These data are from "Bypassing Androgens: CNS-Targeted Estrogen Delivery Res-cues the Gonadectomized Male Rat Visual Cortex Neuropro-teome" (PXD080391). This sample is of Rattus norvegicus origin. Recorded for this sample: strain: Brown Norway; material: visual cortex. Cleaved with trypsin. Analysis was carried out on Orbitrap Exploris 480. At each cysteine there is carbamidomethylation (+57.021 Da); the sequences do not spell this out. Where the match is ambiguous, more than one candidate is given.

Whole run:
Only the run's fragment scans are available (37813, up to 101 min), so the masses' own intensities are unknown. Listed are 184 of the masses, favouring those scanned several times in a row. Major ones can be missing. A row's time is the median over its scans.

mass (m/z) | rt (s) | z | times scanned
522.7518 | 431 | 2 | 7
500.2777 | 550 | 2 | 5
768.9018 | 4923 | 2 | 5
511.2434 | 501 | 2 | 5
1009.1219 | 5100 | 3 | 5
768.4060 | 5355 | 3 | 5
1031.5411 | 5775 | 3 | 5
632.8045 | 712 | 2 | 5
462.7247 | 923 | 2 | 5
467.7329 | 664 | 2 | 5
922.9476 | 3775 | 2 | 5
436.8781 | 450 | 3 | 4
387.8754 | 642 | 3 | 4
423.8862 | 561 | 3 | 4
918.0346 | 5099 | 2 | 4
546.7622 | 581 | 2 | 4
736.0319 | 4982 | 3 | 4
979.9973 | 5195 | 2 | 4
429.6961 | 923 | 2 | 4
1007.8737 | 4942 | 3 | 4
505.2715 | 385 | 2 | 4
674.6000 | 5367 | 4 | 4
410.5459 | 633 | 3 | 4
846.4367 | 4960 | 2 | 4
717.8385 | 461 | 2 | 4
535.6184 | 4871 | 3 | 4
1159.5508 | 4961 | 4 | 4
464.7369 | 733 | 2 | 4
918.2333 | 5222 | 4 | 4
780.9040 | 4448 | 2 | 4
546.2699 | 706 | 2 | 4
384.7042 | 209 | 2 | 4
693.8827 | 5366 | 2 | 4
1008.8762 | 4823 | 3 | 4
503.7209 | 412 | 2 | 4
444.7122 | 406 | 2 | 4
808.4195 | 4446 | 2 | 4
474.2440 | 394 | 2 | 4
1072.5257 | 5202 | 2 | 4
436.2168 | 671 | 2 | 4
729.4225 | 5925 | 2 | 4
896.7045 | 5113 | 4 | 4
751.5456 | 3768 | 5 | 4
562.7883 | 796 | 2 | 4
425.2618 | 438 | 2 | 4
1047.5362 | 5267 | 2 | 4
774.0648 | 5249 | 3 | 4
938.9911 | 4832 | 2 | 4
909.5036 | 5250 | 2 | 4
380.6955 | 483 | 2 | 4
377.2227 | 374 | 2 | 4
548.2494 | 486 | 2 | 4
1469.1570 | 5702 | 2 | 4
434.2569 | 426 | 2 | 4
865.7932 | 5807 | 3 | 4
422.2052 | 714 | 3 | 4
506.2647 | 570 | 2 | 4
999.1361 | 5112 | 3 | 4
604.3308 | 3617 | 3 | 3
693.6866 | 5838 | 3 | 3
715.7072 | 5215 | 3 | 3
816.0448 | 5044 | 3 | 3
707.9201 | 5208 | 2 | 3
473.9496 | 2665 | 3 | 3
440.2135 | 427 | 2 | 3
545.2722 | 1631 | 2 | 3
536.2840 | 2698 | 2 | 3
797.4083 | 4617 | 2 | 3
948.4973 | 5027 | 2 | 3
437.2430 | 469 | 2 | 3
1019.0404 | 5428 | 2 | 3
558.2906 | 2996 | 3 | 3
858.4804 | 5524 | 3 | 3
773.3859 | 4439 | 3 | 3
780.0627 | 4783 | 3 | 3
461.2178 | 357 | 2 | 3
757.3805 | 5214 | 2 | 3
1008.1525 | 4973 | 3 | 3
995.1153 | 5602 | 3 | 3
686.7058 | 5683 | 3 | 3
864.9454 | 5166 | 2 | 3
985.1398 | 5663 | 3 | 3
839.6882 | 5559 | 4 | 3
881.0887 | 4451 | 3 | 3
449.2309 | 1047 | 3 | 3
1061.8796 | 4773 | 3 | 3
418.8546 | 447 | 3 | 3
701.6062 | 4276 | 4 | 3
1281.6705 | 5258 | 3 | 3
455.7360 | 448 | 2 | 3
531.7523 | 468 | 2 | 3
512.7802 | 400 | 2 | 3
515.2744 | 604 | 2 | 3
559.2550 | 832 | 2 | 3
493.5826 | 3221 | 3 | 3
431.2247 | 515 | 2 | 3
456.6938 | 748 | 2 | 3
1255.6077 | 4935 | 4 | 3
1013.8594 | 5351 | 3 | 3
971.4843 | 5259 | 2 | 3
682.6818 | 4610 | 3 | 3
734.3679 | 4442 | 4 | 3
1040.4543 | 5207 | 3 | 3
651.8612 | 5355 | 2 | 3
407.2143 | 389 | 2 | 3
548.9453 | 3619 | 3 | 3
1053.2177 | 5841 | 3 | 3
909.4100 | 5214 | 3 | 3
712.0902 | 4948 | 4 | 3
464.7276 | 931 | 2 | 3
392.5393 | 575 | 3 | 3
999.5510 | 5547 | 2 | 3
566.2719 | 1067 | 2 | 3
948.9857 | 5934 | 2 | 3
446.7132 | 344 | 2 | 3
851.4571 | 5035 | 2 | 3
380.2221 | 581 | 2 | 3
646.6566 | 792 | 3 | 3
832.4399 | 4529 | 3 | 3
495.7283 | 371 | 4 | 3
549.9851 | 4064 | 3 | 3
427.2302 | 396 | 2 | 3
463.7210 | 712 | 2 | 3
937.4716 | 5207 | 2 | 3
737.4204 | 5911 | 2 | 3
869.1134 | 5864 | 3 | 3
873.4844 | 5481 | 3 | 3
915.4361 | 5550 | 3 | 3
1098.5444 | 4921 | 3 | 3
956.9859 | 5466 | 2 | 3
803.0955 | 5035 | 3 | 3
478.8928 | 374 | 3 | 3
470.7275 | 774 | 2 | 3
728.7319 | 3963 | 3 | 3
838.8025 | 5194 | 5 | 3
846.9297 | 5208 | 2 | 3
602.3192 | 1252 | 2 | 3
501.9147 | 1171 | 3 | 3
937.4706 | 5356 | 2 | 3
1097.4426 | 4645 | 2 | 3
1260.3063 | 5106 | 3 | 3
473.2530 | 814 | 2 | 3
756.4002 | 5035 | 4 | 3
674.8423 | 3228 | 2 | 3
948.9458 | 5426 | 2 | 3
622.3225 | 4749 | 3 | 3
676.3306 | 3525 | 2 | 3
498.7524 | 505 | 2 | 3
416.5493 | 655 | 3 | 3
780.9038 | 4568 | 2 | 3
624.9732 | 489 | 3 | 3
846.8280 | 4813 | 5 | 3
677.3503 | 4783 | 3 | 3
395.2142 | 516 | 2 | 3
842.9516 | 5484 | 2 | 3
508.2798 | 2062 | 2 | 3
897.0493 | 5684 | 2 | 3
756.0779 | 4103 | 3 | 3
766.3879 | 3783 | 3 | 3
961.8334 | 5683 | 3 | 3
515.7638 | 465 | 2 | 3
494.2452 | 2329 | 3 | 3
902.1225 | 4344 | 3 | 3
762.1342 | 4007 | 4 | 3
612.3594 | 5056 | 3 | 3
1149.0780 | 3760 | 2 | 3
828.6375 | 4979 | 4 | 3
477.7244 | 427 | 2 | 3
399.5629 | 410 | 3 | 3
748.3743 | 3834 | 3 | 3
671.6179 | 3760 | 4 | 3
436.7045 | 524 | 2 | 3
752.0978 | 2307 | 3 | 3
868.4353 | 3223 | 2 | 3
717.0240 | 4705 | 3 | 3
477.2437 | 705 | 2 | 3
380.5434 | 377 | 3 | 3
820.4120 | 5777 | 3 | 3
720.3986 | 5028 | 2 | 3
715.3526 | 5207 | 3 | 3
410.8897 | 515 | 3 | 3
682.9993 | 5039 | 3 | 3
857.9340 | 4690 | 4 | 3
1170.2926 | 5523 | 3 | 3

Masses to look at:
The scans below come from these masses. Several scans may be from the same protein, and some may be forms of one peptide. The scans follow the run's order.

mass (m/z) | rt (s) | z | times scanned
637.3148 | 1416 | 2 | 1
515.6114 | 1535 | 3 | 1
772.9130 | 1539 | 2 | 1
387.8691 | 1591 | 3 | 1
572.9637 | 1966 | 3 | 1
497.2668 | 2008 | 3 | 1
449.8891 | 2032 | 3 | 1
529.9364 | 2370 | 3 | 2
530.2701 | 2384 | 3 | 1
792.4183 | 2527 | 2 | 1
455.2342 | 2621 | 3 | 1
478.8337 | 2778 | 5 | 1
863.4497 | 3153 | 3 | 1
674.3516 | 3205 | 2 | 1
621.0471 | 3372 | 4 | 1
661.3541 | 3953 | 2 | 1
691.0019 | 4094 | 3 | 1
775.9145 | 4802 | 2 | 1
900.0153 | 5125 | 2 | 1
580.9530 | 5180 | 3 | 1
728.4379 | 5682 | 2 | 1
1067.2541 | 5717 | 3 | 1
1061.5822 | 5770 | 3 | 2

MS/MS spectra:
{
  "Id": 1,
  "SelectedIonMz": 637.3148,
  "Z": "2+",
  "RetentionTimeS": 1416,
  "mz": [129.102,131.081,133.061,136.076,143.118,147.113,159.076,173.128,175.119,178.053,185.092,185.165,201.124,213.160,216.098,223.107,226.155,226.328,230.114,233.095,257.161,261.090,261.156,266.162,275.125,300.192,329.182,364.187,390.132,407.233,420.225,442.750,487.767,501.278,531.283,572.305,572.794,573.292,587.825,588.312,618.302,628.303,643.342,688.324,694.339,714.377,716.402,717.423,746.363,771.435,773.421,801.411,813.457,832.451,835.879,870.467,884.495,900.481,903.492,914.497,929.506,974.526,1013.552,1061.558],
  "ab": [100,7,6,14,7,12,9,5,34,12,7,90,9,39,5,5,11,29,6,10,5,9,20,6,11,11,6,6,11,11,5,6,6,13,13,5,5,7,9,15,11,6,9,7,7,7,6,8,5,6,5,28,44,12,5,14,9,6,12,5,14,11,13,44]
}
Fragment assignments:
y1 175.119
int GTA 230.114
a2 233.095
b2 261.090
b3 390.132
y8++ 407.233
y9++ 442.750
y5 501.278
y11++ 572.794
y11++ isotope 573.292
y6 588.312
prec-H2O++ 628.303
y7 716.402
y8 813.457
y9 884.495
Peptide matches: {"EMEAPKSPGTAR": "99%"}
Protein: Synaptojanin-1 (Synj1, Q62910)

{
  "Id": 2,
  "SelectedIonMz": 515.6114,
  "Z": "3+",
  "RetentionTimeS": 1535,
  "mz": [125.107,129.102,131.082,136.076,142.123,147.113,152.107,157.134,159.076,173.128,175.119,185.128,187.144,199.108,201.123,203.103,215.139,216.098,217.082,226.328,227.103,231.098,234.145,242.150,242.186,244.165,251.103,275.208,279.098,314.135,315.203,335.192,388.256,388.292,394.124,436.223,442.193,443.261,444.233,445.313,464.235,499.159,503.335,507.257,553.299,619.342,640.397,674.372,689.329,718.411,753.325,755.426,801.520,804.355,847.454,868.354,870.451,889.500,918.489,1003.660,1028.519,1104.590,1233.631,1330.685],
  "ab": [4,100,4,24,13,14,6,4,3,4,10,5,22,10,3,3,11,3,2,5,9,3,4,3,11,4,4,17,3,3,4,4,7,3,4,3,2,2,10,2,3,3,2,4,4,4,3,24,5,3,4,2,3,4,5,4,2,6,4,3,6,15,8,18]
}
Fragment assignments:
y1-H2O 129.102
y1 147.113
a2 187.144
b2 215.139
y2 234.145
int PES 314.135
y3 335.192
int PESQ 442.193
y12+++ 444.233
y4 464.235
y6 674.372
y8 889.500
y10 1104.590
y11 1233.631
y12 1330.685
Peptide matches: {"LTPESQSKPLETSK": "99%"}
Protein: Synaptojanin-1 (Synj1, Q62910)
Likely co-fragmented peptide: YDDMAAAM[Oxidation]K/2 at m/z 516.21, with b2 279.098, b3 394.124, y4 436.223, y5 507.257, y7 753.325, y8 868.354

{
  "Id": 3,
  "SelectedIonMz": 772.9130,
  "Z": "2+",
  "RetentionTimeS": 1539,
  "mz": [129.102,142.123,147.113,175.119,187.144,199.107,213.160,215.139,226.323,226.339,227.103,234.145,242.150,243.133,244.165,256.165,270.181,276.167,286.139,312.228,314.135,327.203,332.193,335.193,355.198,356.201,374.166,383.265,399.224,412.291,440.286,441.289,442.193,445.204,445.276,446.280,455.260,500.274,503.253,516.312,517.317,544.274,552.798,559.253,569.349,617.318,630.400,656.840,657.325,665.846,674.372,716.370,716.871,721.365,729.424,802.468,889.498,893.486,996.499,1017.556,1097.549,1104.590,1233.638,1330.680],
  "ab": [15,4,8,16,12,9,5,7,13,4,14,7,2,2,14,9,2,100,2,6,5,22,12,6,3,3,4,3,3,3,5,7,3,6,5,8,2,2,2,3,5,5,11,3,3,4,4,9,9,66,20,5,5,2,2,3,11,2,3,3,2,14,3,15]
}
Same neutral mass as scan 2, at another charge and at about the same time. The peaks in common include that scan's y1, y2, y3, y6, y8, y10, y11 and y12.
Fragment assignments:
y1-H2O 129.102
y1 147.113
a2 187.144
b2 215.139
y2 234.145
int PES 314.135
y3 335.193
int PESQ 442.193
y9-H2O++ 500.274
y10++ 552.798
y11++ 617.318
y12-H2O++ 656.840
y12++ 665.846
y6 674.372
y13++ 716.370
y13++ isotope 716.871
y7 802.468
y8 889.498
y9 1017.556
y10 1104.590
y11 1233.638
y12 1330.680
Peptide matches: {"LTPESQSKPLETSK": "99%"}
Protein: Synaptojanin-1 (Synj1, Q62910)

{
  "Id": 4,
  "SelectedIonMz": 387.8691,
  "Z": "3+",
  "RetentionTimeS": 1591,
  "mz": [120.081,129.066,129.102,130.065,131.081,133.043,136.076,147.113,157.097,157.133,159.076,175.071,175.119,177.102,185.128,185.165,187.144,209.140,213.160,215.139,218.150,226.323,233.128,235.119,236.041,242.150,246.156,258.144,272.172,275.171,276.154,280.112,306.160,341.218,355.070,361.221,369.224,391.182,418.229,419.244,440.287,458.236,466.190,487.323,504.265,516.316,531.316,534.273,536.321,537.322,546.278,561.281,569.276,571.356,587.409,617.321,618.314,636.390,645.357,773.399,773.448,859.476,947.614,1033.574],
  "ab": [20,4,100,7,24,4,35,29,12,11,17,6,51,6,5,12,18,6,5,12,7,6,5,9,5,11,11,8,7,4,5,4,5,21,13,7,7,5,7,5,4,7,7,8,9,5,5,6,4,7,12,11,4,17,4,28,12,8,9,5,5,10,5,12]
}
Fragment assignments:
y1 175.119
b2 242.150
b3 341.218
y4-NH3 546.278
Peptide matches: {"QLVEEKMER": "45%"}
Protein: Complexin 3 (Cplx3, D4ABY0), if the peptide is right

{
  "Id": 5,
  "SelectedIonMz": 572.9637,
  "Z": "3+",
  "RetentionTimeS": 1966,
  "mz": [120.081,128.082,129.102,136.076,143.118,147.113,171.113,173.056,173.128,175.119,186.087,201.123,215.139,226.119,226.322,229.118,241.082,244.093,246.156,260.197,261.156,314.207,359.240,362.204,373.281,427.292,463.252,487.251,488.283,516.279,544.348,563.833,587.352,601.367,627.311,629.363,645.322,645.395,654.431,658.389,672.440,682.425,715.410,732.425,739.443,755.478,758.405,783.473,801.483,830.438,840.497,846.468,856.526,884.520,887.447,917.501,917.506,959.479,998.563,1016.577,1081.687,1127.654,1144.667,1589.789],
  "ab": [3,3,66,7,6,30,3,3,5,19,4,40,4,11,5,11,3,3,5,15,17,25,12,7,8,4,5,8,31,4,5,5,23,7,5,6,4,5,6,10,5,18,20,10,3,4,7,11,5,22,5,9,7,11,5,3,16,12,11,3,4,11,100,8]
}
Fragment assignments:
y1 175.119
int N[Deamidated]GA 244.093
y2 246.156
y3 359.240
y4 488.283
b5 516.279
y5 587.352
a6 601.367
b6 629.363
y6 658.389
y7 715.410
b7 758.405
y8 830.438
b8 887.447
y9 959.479
Peptide matches: {"KGKSDIEEN[Deamidated]GAVEIAR": "99%"}
Protein: cAMP-dependent protein kinase type II-beta regulatory subunit (Prkar2b, P12369)

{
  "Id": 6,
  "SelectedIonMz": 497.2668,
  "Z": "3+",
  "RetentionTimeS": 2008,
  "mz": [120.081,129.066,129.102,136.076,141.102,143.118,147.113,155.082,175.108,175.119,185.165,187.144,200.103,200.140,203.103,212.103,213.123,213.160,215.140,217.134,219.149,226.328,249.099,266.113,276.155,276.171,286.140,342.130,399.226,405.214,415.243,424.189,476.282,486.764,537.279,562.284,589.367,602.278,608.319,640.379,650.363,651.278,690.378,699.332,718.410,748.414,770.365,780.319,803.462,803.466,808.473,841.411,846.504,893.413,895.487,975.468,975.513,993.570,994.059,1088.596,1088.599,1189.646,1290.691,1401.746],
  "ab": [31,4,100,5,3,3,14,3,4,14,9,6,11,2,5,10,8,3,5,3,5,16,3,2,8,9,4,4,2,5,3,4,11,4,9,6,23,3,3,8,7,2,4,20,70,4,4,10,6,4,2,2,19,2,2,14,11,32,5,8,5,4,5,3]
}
Fragment assignments:
y1-H2O 129.102
y1 147.113
b2 200.103
y2 276.155
y5 562.284
y6 690.378
y7 803.462
y9 975.513
y10 1088.596
y11 1189.646
y12 1290.691
Peptide matches: {"AQTTLGDLKQSAEK": "90%"}
Protein: Complexin 3 (Cplx3, D4ABY0)
Likely co-fragmented peptide: FKELSTLR/2 at m/z 497.29, with y1 175.119, b2 276.171, b3 405.214, y4 476.282, y5 589.367, y6 718.410, y7 846.504

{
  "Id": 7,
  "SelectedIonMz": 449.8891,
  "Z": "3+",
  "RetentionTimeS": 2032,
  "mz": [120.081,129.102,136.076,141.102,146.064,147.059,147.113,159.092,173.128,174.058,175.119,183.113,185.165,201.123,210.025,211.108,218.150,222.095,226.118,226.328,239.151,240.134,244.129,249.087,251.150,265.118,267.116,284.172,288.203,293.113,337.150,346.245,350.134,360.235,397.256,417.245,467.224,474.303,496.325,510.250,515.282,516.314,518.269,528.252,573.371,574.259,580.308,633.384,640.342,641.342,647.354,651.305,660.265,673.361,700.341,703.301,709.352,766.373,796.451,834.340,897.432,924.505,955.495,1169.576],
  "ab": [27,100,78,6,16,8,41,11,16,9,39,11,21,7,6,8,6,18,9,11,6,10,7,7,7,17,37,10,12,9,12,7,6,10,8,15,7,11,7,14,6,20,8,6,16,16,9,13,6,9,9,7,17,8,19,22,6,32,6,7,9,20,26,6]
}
Fragment assignments:
y1-H2O 129.102
immonium Y 136.076
y1 147.113
a2 267.116
y2 284.172
int YEG 350.134
y3 397.256
y4 496.325
y9-H2O++ 518.269
y5 633.384
y6 796.451
y8 924.505
Peptide matches: {"MYEGAYHVLHK": "99%"}
Protein: Monoglyceride lipase (Mgll, Q8R431)

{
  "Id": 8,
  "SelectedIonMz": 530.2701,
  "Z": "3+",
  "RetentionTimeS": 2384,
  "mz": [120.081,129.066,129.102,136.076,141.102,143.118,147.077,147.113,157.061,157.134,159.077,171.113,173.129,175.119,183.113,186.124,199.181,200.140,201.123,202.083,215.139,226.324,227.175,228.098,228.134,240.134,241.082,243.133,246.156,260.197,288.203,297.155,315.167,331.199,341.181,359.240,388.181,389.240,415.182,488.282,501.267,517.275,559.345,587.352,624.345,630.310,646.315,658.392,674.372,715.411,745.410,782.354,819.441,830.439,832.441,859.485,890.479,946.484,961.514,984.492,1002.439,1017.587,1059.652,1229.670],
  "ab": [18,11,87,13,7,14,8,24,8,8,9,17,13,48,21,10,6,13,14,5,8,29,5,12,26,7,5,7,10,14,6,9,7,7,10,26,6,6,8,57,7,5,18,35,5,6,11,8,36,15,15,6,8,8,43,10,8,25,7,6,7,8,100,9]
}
Compared with scan 5, this peptide measures about 128.08 Da lighter. Recurring here: scan 5's y1, y2, y3, y4, y5, y6, y7 and y8. Moved by the same mass: scan 5's b7 to 630.310 (b6 here).
Fragment assignments:
y1 175.119
b2 186.124
int GAV 228.134
y2 246.156
y3 359.240
b4 388.181
y4 488.282
b5 501.267
y5 587.352
b6 630.310
y6 658.392
y7 715.411
y8 830.439
b10 1002.439
Peptide matches: {"GKSDIEEN[Deamidated]GAVEIAR": "80%", "GKSDIEENGAVEIAR at M+1": "10%"}
A deamidated peptide is hard to tell from a heavier isotope of the unmodified one.
Protein: cAMP-dependent protein kinase type II-beta regulatory subunit (Prkar2b, P12369)

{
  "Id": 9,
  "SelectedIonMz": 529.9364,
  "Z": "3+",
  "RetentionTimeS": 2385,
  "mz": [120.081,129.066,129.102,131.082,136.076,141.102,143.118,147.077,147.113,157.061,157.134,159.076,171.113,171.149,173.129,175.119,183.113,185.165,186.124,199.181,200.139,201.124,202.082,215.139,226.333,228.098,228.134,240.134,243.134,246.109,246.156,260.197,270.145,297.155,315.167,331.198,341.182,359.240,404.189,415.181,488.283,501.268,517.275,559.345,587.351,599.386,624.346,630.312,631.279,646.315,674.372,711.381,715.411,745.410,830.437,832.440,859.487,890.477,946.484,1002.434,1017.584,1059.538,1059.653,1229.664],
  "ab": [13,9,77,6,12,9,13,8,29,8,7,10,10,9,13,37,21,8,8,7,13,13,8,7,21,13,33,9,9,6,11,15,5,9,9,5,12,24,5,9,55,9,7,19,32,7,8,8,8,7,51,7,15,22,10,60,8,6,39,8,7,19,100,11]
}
Compared with scan 5, the neutral mass is about 129.08 Da lighter. Shared peaks include that scan's y1, y2, y3, y4, y5 and y7.
Fragment assignments:
y1 175.119
b2 186.124
y2 246.156
y3 359.240
y4 488.283
b5 501.268
y5 587.351
b6 630.312
y7 715.411
Peptide matches: {"GKSDIEENGAVEIAR": "99%"}
Protein: cAMP-dependent protein kinase type II-beta regulatory subunit (Prkar2b, P12369)

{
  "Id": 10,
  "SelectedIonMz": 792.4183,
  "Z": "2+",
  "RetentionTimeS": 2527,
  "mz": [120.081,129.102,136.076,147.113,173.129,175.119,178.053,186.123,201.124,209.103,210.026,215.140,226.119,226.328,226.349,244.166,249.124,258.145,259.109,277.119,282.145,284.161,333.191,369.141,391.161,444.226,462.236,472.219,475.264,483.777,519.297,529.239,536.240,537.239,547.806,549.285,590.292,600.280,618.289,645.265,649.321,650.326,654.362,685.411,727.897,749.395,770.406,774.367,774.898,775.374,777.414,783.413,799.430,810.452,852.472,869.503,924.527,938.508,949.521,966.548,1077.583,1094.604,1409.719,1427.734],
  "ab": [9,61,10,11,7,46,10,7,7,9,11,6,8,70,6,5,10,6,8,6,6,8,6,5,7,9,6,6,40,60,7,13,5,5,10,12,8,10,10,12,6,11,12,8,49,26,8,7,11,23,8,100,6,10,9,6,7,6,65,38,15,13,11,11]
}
Fragment assignments:
immonium F 120.081
int VT-CO 173.129
y1 175.119
int VT 201.124
int GAP 226.119
a2 249.124
int GVT 258.145
b2-H2O 259.109
b2 277.119
int PPS 282.145
b4 391.161
b5-H2O 472.219
y9-NH3++ 475.264
y9++ 483.777
y10++ 519.297
b6-H2O 529.239
y11++ 547.806
a7 590.292
b7-H2O 600.280
b7 618.289
y14++ 654.362
y6 685.411
y15++ 727.897
prec-H2O++ 783.413
y8-NH3 852.472
y8 869.503
y9-NH3 949.521
y9 966.548
y11-NH3 1077.583
y11 1094.604
b15 1409.719
Peptide matches: {"EFGGVGAPPSPGVTRR": "99%"}
Protein: Synaptojanin-1 (Synj1, Q62910)

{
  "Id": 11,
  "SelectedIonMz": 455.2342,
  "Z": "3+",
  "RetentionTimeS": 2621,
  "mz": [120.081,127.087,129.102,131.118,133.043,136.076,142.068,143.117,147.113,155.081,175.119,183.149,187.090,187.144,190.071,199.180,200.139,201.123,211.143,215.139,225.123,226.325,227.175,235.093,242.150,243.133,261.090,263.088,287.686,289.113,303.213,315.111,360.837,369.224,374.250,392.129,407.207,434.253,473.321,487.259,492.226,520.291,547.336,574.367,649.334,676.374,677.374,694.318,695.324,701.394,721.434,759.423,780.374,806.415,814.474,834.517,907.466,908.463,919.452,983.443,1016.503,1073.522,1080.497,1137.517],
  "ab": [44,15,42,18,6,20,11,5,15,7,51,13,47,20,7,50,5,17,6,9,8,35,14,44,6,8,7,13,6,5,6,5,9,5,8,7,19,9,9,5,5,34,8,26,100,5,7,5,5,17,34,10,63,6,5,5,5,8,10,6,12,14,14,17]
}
Fragment assignments:
immonium C(cam) 133.043
y1 175.119
a2 199.180
b2 227.175
y2 303.213
y8+++ 360.837
y3 434.253
y7++ 492.226
y4 547.336
y5 676.374
y7-CH4SO 919.452
y7 983.443
y8-CH4SO 1016.503
y9-CH4SO 1073.522
y8 1080.497
y9 1137.517
Peptide matches: {"LLGPCM[Oxidation]EIMKR": "99%"}
Protein: cAMP-dependent protein kinase type II-beta regulatory subunit (Prkar2b, P12369)

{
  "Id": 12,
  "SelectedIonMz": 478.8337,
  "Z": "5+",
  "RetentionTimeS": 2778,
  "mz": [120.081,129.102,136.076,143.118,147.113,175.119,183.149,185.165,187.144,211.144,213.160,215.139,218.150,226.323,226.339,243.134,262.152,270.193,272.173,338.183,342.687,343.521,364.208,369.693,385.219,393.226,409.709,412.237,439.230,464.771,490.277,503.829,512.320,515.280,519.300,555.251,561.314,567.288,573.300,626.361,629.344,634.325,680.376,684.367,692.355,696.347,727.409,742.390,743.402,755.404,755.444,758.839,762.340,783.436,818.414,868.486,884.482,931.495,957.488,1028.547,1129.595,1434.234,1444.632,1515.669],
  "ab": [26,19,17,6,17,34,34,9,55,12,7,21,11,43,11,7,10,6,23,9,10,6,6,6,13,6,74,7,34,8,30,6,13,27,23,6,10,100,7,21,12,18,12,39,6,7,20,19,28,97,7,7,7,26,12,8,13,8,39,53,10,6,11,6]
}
Fragment assignments:
immonium F 120.081
y1 175.119
b2 270.193
b3 385.219
b5 629.344
y7 762.340
y13 1444.632
y14 1515.669
Peptide matches: {"RLDMLVFAHDHVGHGQSEGER": "90%"}
Protein: Monoglyceride lipase (Mgll, Q8R431)
Likely co-fragmented peptide: IGRIEDVTPIPSDSTRR/4 at m/z 478.76, with y4 519.300, y5 634.325, b6 684.367, b7 783.436, y7 818.414, b8 884.482, y8 931.495, y9 1028.547, y10 1129.595

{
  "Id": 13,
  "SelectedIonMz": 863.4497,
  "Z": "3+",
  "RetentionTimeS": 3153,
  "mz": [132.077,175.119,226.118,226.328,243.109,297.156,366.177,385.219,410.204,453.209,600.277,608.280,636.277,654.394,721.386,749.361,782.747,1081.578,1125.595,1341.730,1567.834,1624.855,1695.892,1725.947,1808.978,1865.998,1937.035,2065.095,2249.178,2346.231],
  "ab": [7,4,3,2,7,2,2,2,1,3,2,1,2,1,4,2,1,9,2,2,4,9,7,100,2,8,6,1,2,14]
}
Fragment assignments:
y1 175.119
int AGP 226.118
b2 243.109
int PQA 297.156
int QPSP 410.204
y6 654.394
y25+++ 782.747
y23++ 1081.578
y16 1567.834
y17 1624.855
y18 1695.892
y19 1808.978
y20 1865.998
y21 1937.035
y22 2065.095
y24 2249.178
y25 2346.231
Peptide matches: {"NQPSPQAGLAGPGPSGYGAARPTIPAR": "90%"}
Protein: Synaptojanin-1 (Synj1, Q62910)

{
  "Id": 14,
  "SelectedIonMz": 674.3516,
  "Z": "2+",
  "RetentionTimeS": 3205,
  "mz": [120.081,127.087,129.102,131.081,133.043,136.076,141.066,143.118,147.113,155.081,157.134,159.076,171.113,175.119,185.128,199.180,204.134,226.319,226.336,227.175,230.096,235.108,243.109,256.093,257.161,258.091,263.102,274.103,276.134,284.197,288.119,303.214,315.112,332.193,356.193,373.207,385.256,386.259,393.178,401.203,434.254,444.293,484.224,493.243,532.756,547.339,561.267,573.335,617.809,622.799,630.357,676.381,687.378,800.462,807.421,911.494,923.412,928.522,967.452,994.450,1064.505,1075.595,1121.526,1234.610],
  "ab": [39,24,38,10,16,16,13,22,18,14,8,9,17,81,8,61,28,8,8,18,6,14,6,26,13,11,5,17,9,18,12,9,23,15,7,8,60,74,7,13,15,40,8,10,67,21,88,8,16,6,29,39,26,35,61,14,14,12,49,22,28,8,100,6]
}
Compared with scan 11, this peptide measures about 15.99 Da lighter. Shared peaks include scan 11's b2, y1, y2, y3, y4 and y5. Moved by the same mass: scan 11's y7 to 967.452, y8 to 1064.505, y9 to 1121.526.
Fragment assignments:
int GP-CO 127.087
immonium C(cam) 133.043
int LG-CO 143.118
int GP 155.081
int LG 171.113
y1 175.119
a2 199.180
b2 227.175
int PC-CO 230.096
int PC 258.091
b3 284.197
y2 303.214
int GPC 315.112
y3 434.254
y8++ 532.756
y4 547.339
y9++ 561.267
y10++ 617.809
y5 676.381
y6 807.421
y7 967.452
y8 1064.505
y9 1121.526
y10 1234.610
Peptide matches: {"LLGPCMEIMKR": "99%"}
Protein: cAMP-dependent protein kinase type II-beta regulatory subunit (Prkar2b, P12369)

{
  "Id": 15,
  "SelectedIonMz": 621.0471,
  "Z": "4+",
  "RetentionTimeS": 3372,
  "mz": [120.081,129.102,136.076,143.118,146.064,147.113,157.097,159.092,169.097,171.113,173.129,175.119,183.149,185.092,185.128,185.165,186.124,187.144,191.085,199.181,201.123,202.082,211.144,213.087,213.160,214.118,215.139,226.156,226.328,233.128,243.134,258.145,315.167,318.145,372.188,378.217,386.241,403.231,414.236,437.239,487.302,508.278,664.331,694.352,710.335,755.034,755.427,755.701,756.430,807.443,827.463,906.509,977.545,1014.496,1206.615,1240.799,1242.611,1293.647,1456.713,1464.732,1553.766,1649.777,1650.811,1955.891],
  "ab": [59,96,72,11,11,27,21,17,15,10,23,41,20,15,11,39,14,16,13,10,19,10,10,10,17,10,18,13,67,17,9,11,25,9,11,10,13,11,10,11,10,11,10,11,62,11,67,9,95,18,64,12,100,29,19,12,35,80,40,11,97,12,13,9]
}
Fragment assignments:
immonium Y 136.076
y1 175.119
a2 191.085
int PPLE 437.239
int PPLEA 508.278
y20+++ 755.034
y8 977.545
y10 1206.615
y11 1293.647
y12 1456.713
y13 1553.766
y17 1955.891
Peptide matches: {"MSPPLEASDPYSNDPMRHPALR": "90%"}
Protein: Sulfite oxidase, mitochondrial (Suox, Q07116)

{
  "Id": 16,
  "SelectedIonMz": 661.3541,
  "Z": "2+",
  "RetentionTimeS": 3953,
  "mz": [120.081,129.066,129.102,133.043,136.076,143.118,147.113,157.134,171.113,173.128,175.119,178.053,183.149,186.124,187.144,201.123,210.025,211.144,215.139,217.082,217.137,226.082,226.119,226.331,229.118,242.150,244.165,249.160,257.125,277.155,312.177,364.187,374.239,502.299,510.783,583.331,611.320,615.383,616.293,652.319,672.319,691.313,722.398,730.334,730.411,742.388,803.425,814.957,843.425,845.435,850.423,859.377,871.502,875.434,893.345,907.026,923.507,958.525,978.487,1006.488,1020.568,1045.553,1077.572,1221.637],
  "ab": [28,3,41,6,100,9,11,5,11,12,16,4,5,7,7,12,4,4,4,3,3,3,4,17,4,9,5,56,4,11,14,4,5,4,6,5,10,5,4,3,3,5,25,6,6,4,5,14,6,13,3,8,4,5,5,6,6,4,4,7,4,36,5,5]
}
Fragment assignments:
y1-H2O 129.102
immonium Y 136.076
y1 147.113
a2 249.160
b2 277.155
b3 364.187
y3 374.239
y4 502.299
y5 615.383
y6 730.411
y7 845.435
y8 958.525
y9 1045.553
Peptide matches: {"YISLDDLQQVK": "99%"}
Protein: Glycerophosphocholine cholinephosphodiesterase ENPP6 (Enpp6, B0BND0)
Likely co-fragmented peptide: VEVRPMMYVALTYDHR/3 at m/z 660.66, with y1 175.119, b2 229.118, y2 312.177, y5 691.313, b7 843.425, y7 875.434, b8 1006.488

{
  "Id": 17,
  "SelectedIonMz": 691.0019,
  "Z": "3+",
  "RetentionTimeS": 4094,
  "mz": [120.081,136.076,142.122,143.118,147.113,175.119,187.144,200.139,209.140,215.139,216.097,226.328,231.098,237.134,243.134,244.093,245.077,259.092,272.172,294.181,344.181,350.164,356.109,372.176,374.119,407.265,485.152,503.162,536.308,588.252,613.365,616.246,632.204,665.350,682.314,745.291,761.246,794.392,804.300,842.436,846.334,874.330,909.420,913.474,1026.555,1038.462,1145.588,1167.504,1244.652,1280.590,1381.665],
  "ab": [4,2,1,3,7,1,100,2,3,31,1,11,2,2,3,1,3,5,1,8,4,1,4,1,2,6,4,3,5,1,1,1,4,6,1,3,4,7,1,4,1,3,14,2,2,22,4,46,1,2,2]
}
Fragment assignments:
y1 175.119
a2 216.097
b2 244.093
y2 272.172
y5 613.365
b7 804.300
y8 842.436
y9 913.474
y10 1026.555
Peptide matches: {"NETDESQIQLAGGDVELPR": "90%"}
Protein: Complexin 3 (Cplx3, D4ABY0)
Likely co-fragmented peptide: TLEEDEEELFK/2 at m/z 691.32, with y1 147.113, b2 215.139, y2 294.181, b3 344.181, y3 407.265, y4 536.308, b5 588.252, y5 665.350, y6 794.392, b7 846.334, y7 909.420, y8 1038.462, y9 1167.504, y10 1280.590

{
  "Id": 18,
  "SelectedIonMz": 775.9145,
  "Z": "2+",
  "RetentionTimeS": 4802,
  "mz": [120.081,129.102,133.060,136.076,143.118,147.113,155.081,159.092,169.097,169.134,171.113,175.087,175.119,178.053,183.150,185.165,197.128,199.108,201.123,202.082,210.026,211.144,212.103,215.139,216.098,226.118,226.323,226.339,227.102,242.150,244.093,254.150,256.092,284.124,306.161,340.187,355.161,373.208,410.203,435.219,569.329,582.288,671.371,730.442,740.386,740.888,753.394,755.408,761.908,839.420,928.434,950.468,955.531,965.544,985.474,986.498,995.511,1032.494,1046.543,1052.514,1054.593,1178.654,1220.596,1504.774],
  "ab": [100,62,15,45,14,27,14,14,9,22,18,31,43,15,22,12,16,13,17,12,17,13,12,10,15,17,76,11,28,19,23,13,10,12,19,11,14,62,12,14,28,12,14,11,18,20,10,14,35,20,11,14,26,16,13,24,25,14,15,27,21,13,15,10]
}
Fragment assignments:
y1-H2O 129.102
y1 147.113
immonium W 159.092
a2 216.098
b2 244.093
y3 373.208
y5 569.329
y6 755.408
y8 955.531
y9 1054.593
Peptide matches: {"DQGPVVSLWPVPEK": "99%"}
Protein: Glycerophosphocholine cholinephosphodiesterase ENPP6 (Enpp6, B0BND0)
Likely co-fragmented peptide: NSQSFFSGLFGGSSK/2 at m/z 775.37, with b2 202.082, y5 435.219, y6 582.288, y9 839.420, y10 986.498, y12 1220.596

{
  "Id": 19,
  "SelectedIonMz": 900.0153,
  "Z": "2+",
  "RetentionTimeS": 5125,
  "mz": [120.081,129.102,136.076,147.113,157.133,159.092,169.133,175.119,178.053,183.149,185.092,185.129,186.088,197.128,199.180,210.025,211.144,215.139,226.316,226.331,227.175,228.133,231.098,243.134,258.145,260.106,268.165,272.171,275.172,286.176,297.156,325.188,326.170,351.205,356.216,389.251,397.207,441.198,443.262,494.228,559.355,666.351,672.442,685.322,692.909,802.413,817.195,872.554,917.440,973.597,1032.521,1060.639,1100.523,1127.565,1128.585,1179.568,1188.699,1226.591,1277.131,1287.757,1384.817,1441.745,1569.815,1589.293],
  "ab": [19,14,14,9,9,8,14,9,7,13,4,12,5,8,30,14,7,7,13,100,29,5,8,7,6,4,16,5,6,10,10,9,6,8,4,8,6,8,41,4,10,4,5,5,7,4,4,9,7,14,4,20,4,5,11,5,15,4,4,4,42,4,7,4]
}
Fragment assignments:
a2 157.133
y1 175.119
b2 185.129
b3-H2O 268.165
b3 286.176
int PVQ 325.188
int EPV 326.170
y3 389.251
b4-H2O 397.207
y5 559.355
y6 672.442
y13++ 692.909
y8 872.554
y9 973.597
y10 1060.639
y11 1188.699
y12 1287.757
y13 1384.817
Peptide matches: {"ALTEPVQSTSLIGILTR": "99%"}
Protein: Protein phosphatase 1 regulatory subunit 21 (Ppp1r21, F1LYZ8)

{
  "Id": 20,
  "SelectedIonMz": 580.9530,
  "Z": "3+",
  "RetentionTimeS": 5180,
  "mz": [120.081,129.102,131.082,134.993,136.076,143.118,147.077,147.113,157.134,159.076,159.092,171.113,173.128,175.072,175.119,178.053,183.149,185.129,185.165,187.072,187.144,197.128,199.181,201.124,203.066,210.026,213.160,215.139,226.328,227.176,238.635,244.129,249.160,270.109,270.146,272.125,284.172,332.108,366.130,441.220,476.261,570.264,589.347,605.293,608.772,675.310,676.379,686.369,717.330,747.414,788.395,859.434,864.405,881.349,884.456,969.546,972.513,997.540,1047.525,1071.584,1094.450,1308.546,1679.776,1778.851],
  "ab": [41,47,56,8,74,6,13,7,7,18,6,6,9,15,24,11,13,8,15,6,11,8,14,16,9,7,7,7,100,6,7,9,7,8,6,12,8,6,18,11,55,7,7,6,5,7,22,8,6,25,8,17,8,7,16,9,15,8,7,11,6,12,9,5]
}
Fragment assignments:
immonium F 120.081
immonium Y 136.076
a2 175.072
y1 175.119
b2 203.066
y4++ 238.635
int SED 332.108
b3 366.130
y4 476.261
y5 589.347
y6 676.379
y7 747.414
b8 881.349
Peptide matches: {"SDYISEDALASLPGFR": "99%"}
Protein: Glycerophosphocholine cholinephosphodiesterase ENPP6 (Enpp6, B0BND0)

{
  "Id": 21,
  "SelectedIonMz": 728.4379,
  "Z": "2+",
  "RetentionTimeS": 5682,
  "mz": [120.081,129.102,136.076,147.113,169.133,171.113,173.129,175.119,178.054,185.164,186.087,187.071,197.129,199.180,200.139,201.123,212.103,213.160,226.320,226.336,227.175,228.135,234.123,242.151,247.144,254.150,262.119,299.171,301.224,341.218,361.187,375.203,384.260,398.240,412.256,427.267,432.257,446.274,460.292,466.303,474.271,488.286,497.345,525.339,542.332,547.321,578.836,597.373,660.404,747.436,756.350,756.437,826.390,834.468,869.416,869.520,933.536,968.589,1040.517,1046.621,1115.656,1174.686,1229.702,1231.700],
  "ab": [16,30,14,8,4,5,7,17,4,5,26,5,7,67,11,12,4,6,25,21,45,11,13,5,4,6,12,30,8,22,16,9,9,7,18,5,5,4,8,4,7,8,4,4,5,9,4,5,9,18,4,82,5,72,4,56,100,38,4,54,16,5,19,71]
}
Fragment assignments:
immonium F 120.081
y1 175.119
a2 199.180
b2 227.175
b3 341.218
int NFV 361.187
int LNF 375.203
y4 432.257
a4 460.292
int LNFV 474.271
b4 488.286
y7 756.437
y8 869.520
y9 968.589
y10 1115.656
y11 1229.702
Peptide matches: {"LLNFVLPNISLGR": "99%"}
Protein: Monoglyceride lipase (Mgll, Q8R431)

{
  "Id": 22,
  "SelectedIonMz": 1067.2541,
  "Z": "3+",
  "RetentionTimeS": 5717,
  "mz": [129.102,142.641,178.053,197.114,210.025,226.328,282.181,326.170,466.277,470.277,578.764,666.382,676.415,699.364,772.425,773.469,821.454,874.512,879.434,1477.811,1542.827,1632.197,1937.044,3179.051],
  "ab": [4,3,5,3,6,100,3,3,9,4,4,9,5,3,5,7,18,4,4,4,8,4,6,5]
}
Fragment assignments:
int PIA 282.181
int DPL 326.170
y4 466.277
b6 666.382
y6 676.415
y7 773.469
y8 874.512
y14 1542.827
y18 1937.044
Peptide matches: {"LQDPLVPIAAPM[Oxidation]PPSIPQSNLETPPLPPPR at M+1": "60%"}
Protein: Synaptojanin-1 (Synj1, Q62910), if the peptide is right

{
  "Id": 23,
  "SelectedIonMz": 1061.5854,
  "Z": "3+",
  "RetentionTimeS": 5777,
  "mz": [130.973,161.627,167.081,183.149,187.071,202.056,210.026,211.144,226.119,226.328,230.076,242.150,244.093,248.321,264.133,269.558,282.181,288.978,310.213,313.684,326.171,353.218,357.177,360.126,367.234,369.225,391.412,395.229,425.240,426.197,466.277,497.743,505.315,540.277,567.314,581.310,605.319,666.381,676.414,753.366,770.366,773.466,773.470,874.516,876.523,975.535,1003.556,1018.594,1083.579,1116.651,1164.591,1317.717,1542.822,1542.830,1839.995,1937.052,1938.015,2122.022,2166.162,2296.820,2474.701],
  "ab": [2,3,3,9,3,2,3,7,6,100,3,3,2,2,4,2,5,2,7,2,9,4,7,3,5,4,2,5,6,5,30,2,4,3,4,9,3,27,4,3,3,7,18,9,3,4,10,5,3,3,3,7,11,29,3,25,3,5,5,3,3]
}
Fragment assignments:
b2 242.150
int PIA 282.181
int PLV 310.213
int DPL 326.171
int PIAA 353.218
b3 357.177
y3 369.225
int PPSI 395.229
int DPLV 425.240
y4 466.277
int PQSNL 540.277
b5 567.314
int PIAAPM 581.310
b6 666.381
y6 676.414
y7 773.466
y8 874.516
b8 876.523
y9 1003.556
b10 1018.594
y10 1116.651
y12 1317.717
y14 1542.830
y17 1839.995
y18 1937.052
Peptide matches: {"LQDPLVPIAAPMPPSIPQSNLETPPLPPPR": "99%"}
Protein: Synaptojanin-1 (Synj1, Q62910)

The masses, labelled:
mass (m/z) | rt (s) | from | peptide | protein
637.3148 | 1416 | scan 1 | EMEAPKSPGTAR | Synj1
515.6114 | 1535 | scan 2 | LTPESQSKPLETSK | Synj1
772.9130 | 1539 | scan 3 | LTPESQSKPLETSK | Synj1
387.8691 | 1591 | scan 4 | QLVEEKMER (only a guess) | Cplx3, if the peptide is right
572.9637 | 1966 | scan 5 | KGKSDIEEN[Deamidated]GAVEIAR | Prkar2b
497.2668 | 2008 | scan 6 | AQTTLGDLKQSAEK | Cplx3
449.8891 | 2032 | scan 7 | MYEGAYHVLHK | Mgll
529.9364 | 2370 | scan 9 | GKSDIEENGAVEIAR | Prkar2b
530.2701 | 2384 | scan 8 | GKSDIEEN[Deamidated]GAVEIAR (uncertain) | Prkar2b
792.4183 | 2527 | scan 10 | EFGGVGAPPSPGVTRR | Synj1
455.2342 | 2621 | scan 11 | LLGPCM[Oxidation]EIMKR | Prkar2b
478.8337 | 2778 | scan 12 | RLDMLVFAHDHVGHGQSEGER | Mgll
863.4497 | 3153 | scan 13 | NQPSPQAGLAGPGPSGYGAARPTIPAR | Synj1
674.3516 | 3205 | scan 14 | LLGPCMEIMKR | Prkar2b
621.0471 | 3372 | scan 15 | MSPPLEASDPYSNDPMRHPALR | Suox
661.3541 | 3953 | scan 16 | YISLDDLQQVK | Enpp6
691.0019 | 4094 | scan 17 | NETDESQIQLAGGDVELPR | Cplx3
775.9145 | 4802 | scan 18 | DQGPVVSLWPVPEK | Enpp6
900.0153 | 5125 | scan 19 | ALTEPVQSTSLIGILTR | Ppp1r21
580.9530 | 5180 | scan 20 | SDYISEDALASLPGFR | Enpp6
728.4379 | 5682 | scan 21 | LLNFVLPNISLGR | Mgll
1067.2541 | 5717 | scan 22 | LQDPLVPIAAPM[Oxidation]PPSIPQSNLETPPLPPPR at M+1 (uncertain) | Synj1, if the peptide is right
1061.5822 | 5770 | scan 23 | LQDPLVPIAAPMPPSIPQSNLETPPLPPPR | Synj1

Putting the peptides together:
- Scans 1, 2, 3, 10, 13 and 23: 5 peptides of Synaptojanin-1 (Synj1, Q62910). These scans cover residues 1138-1165, 1172-1198, 1216-1229 and 1257-1286 of its 1574 residues. Scan 22 may belong here too.
- Scans 5, 8, 9, 11 and 14: 3 peptides of cAMP-dependent protein kinase type II-beta regulatory subunit (Prkar2b, P12369). These scans cover residues 326-341 and 382-392 of its 416 residues.
- Scans 6 and 17: 2 peptides of Complexin 3 (Cplx3, D4ABY0). These scans cover residues 85-103 and 141-154 of its 158 residues. Scan 4 may belong here too.
- Scans 7, 12 and 21: 3 peptides of Monoglyceride lipase (Mgll, Q8R431). These scans cover residues 67-87, 166-178 and 263-273 of its 303 residues.
- Scans 16, 18 and 20: 3 peptides of Glycerophosphocholine cholinephosphodiesterase ENPP6 (Enpp6, B0BND0). These scans cover residues 36-51 and 258-282 of its 440 residues.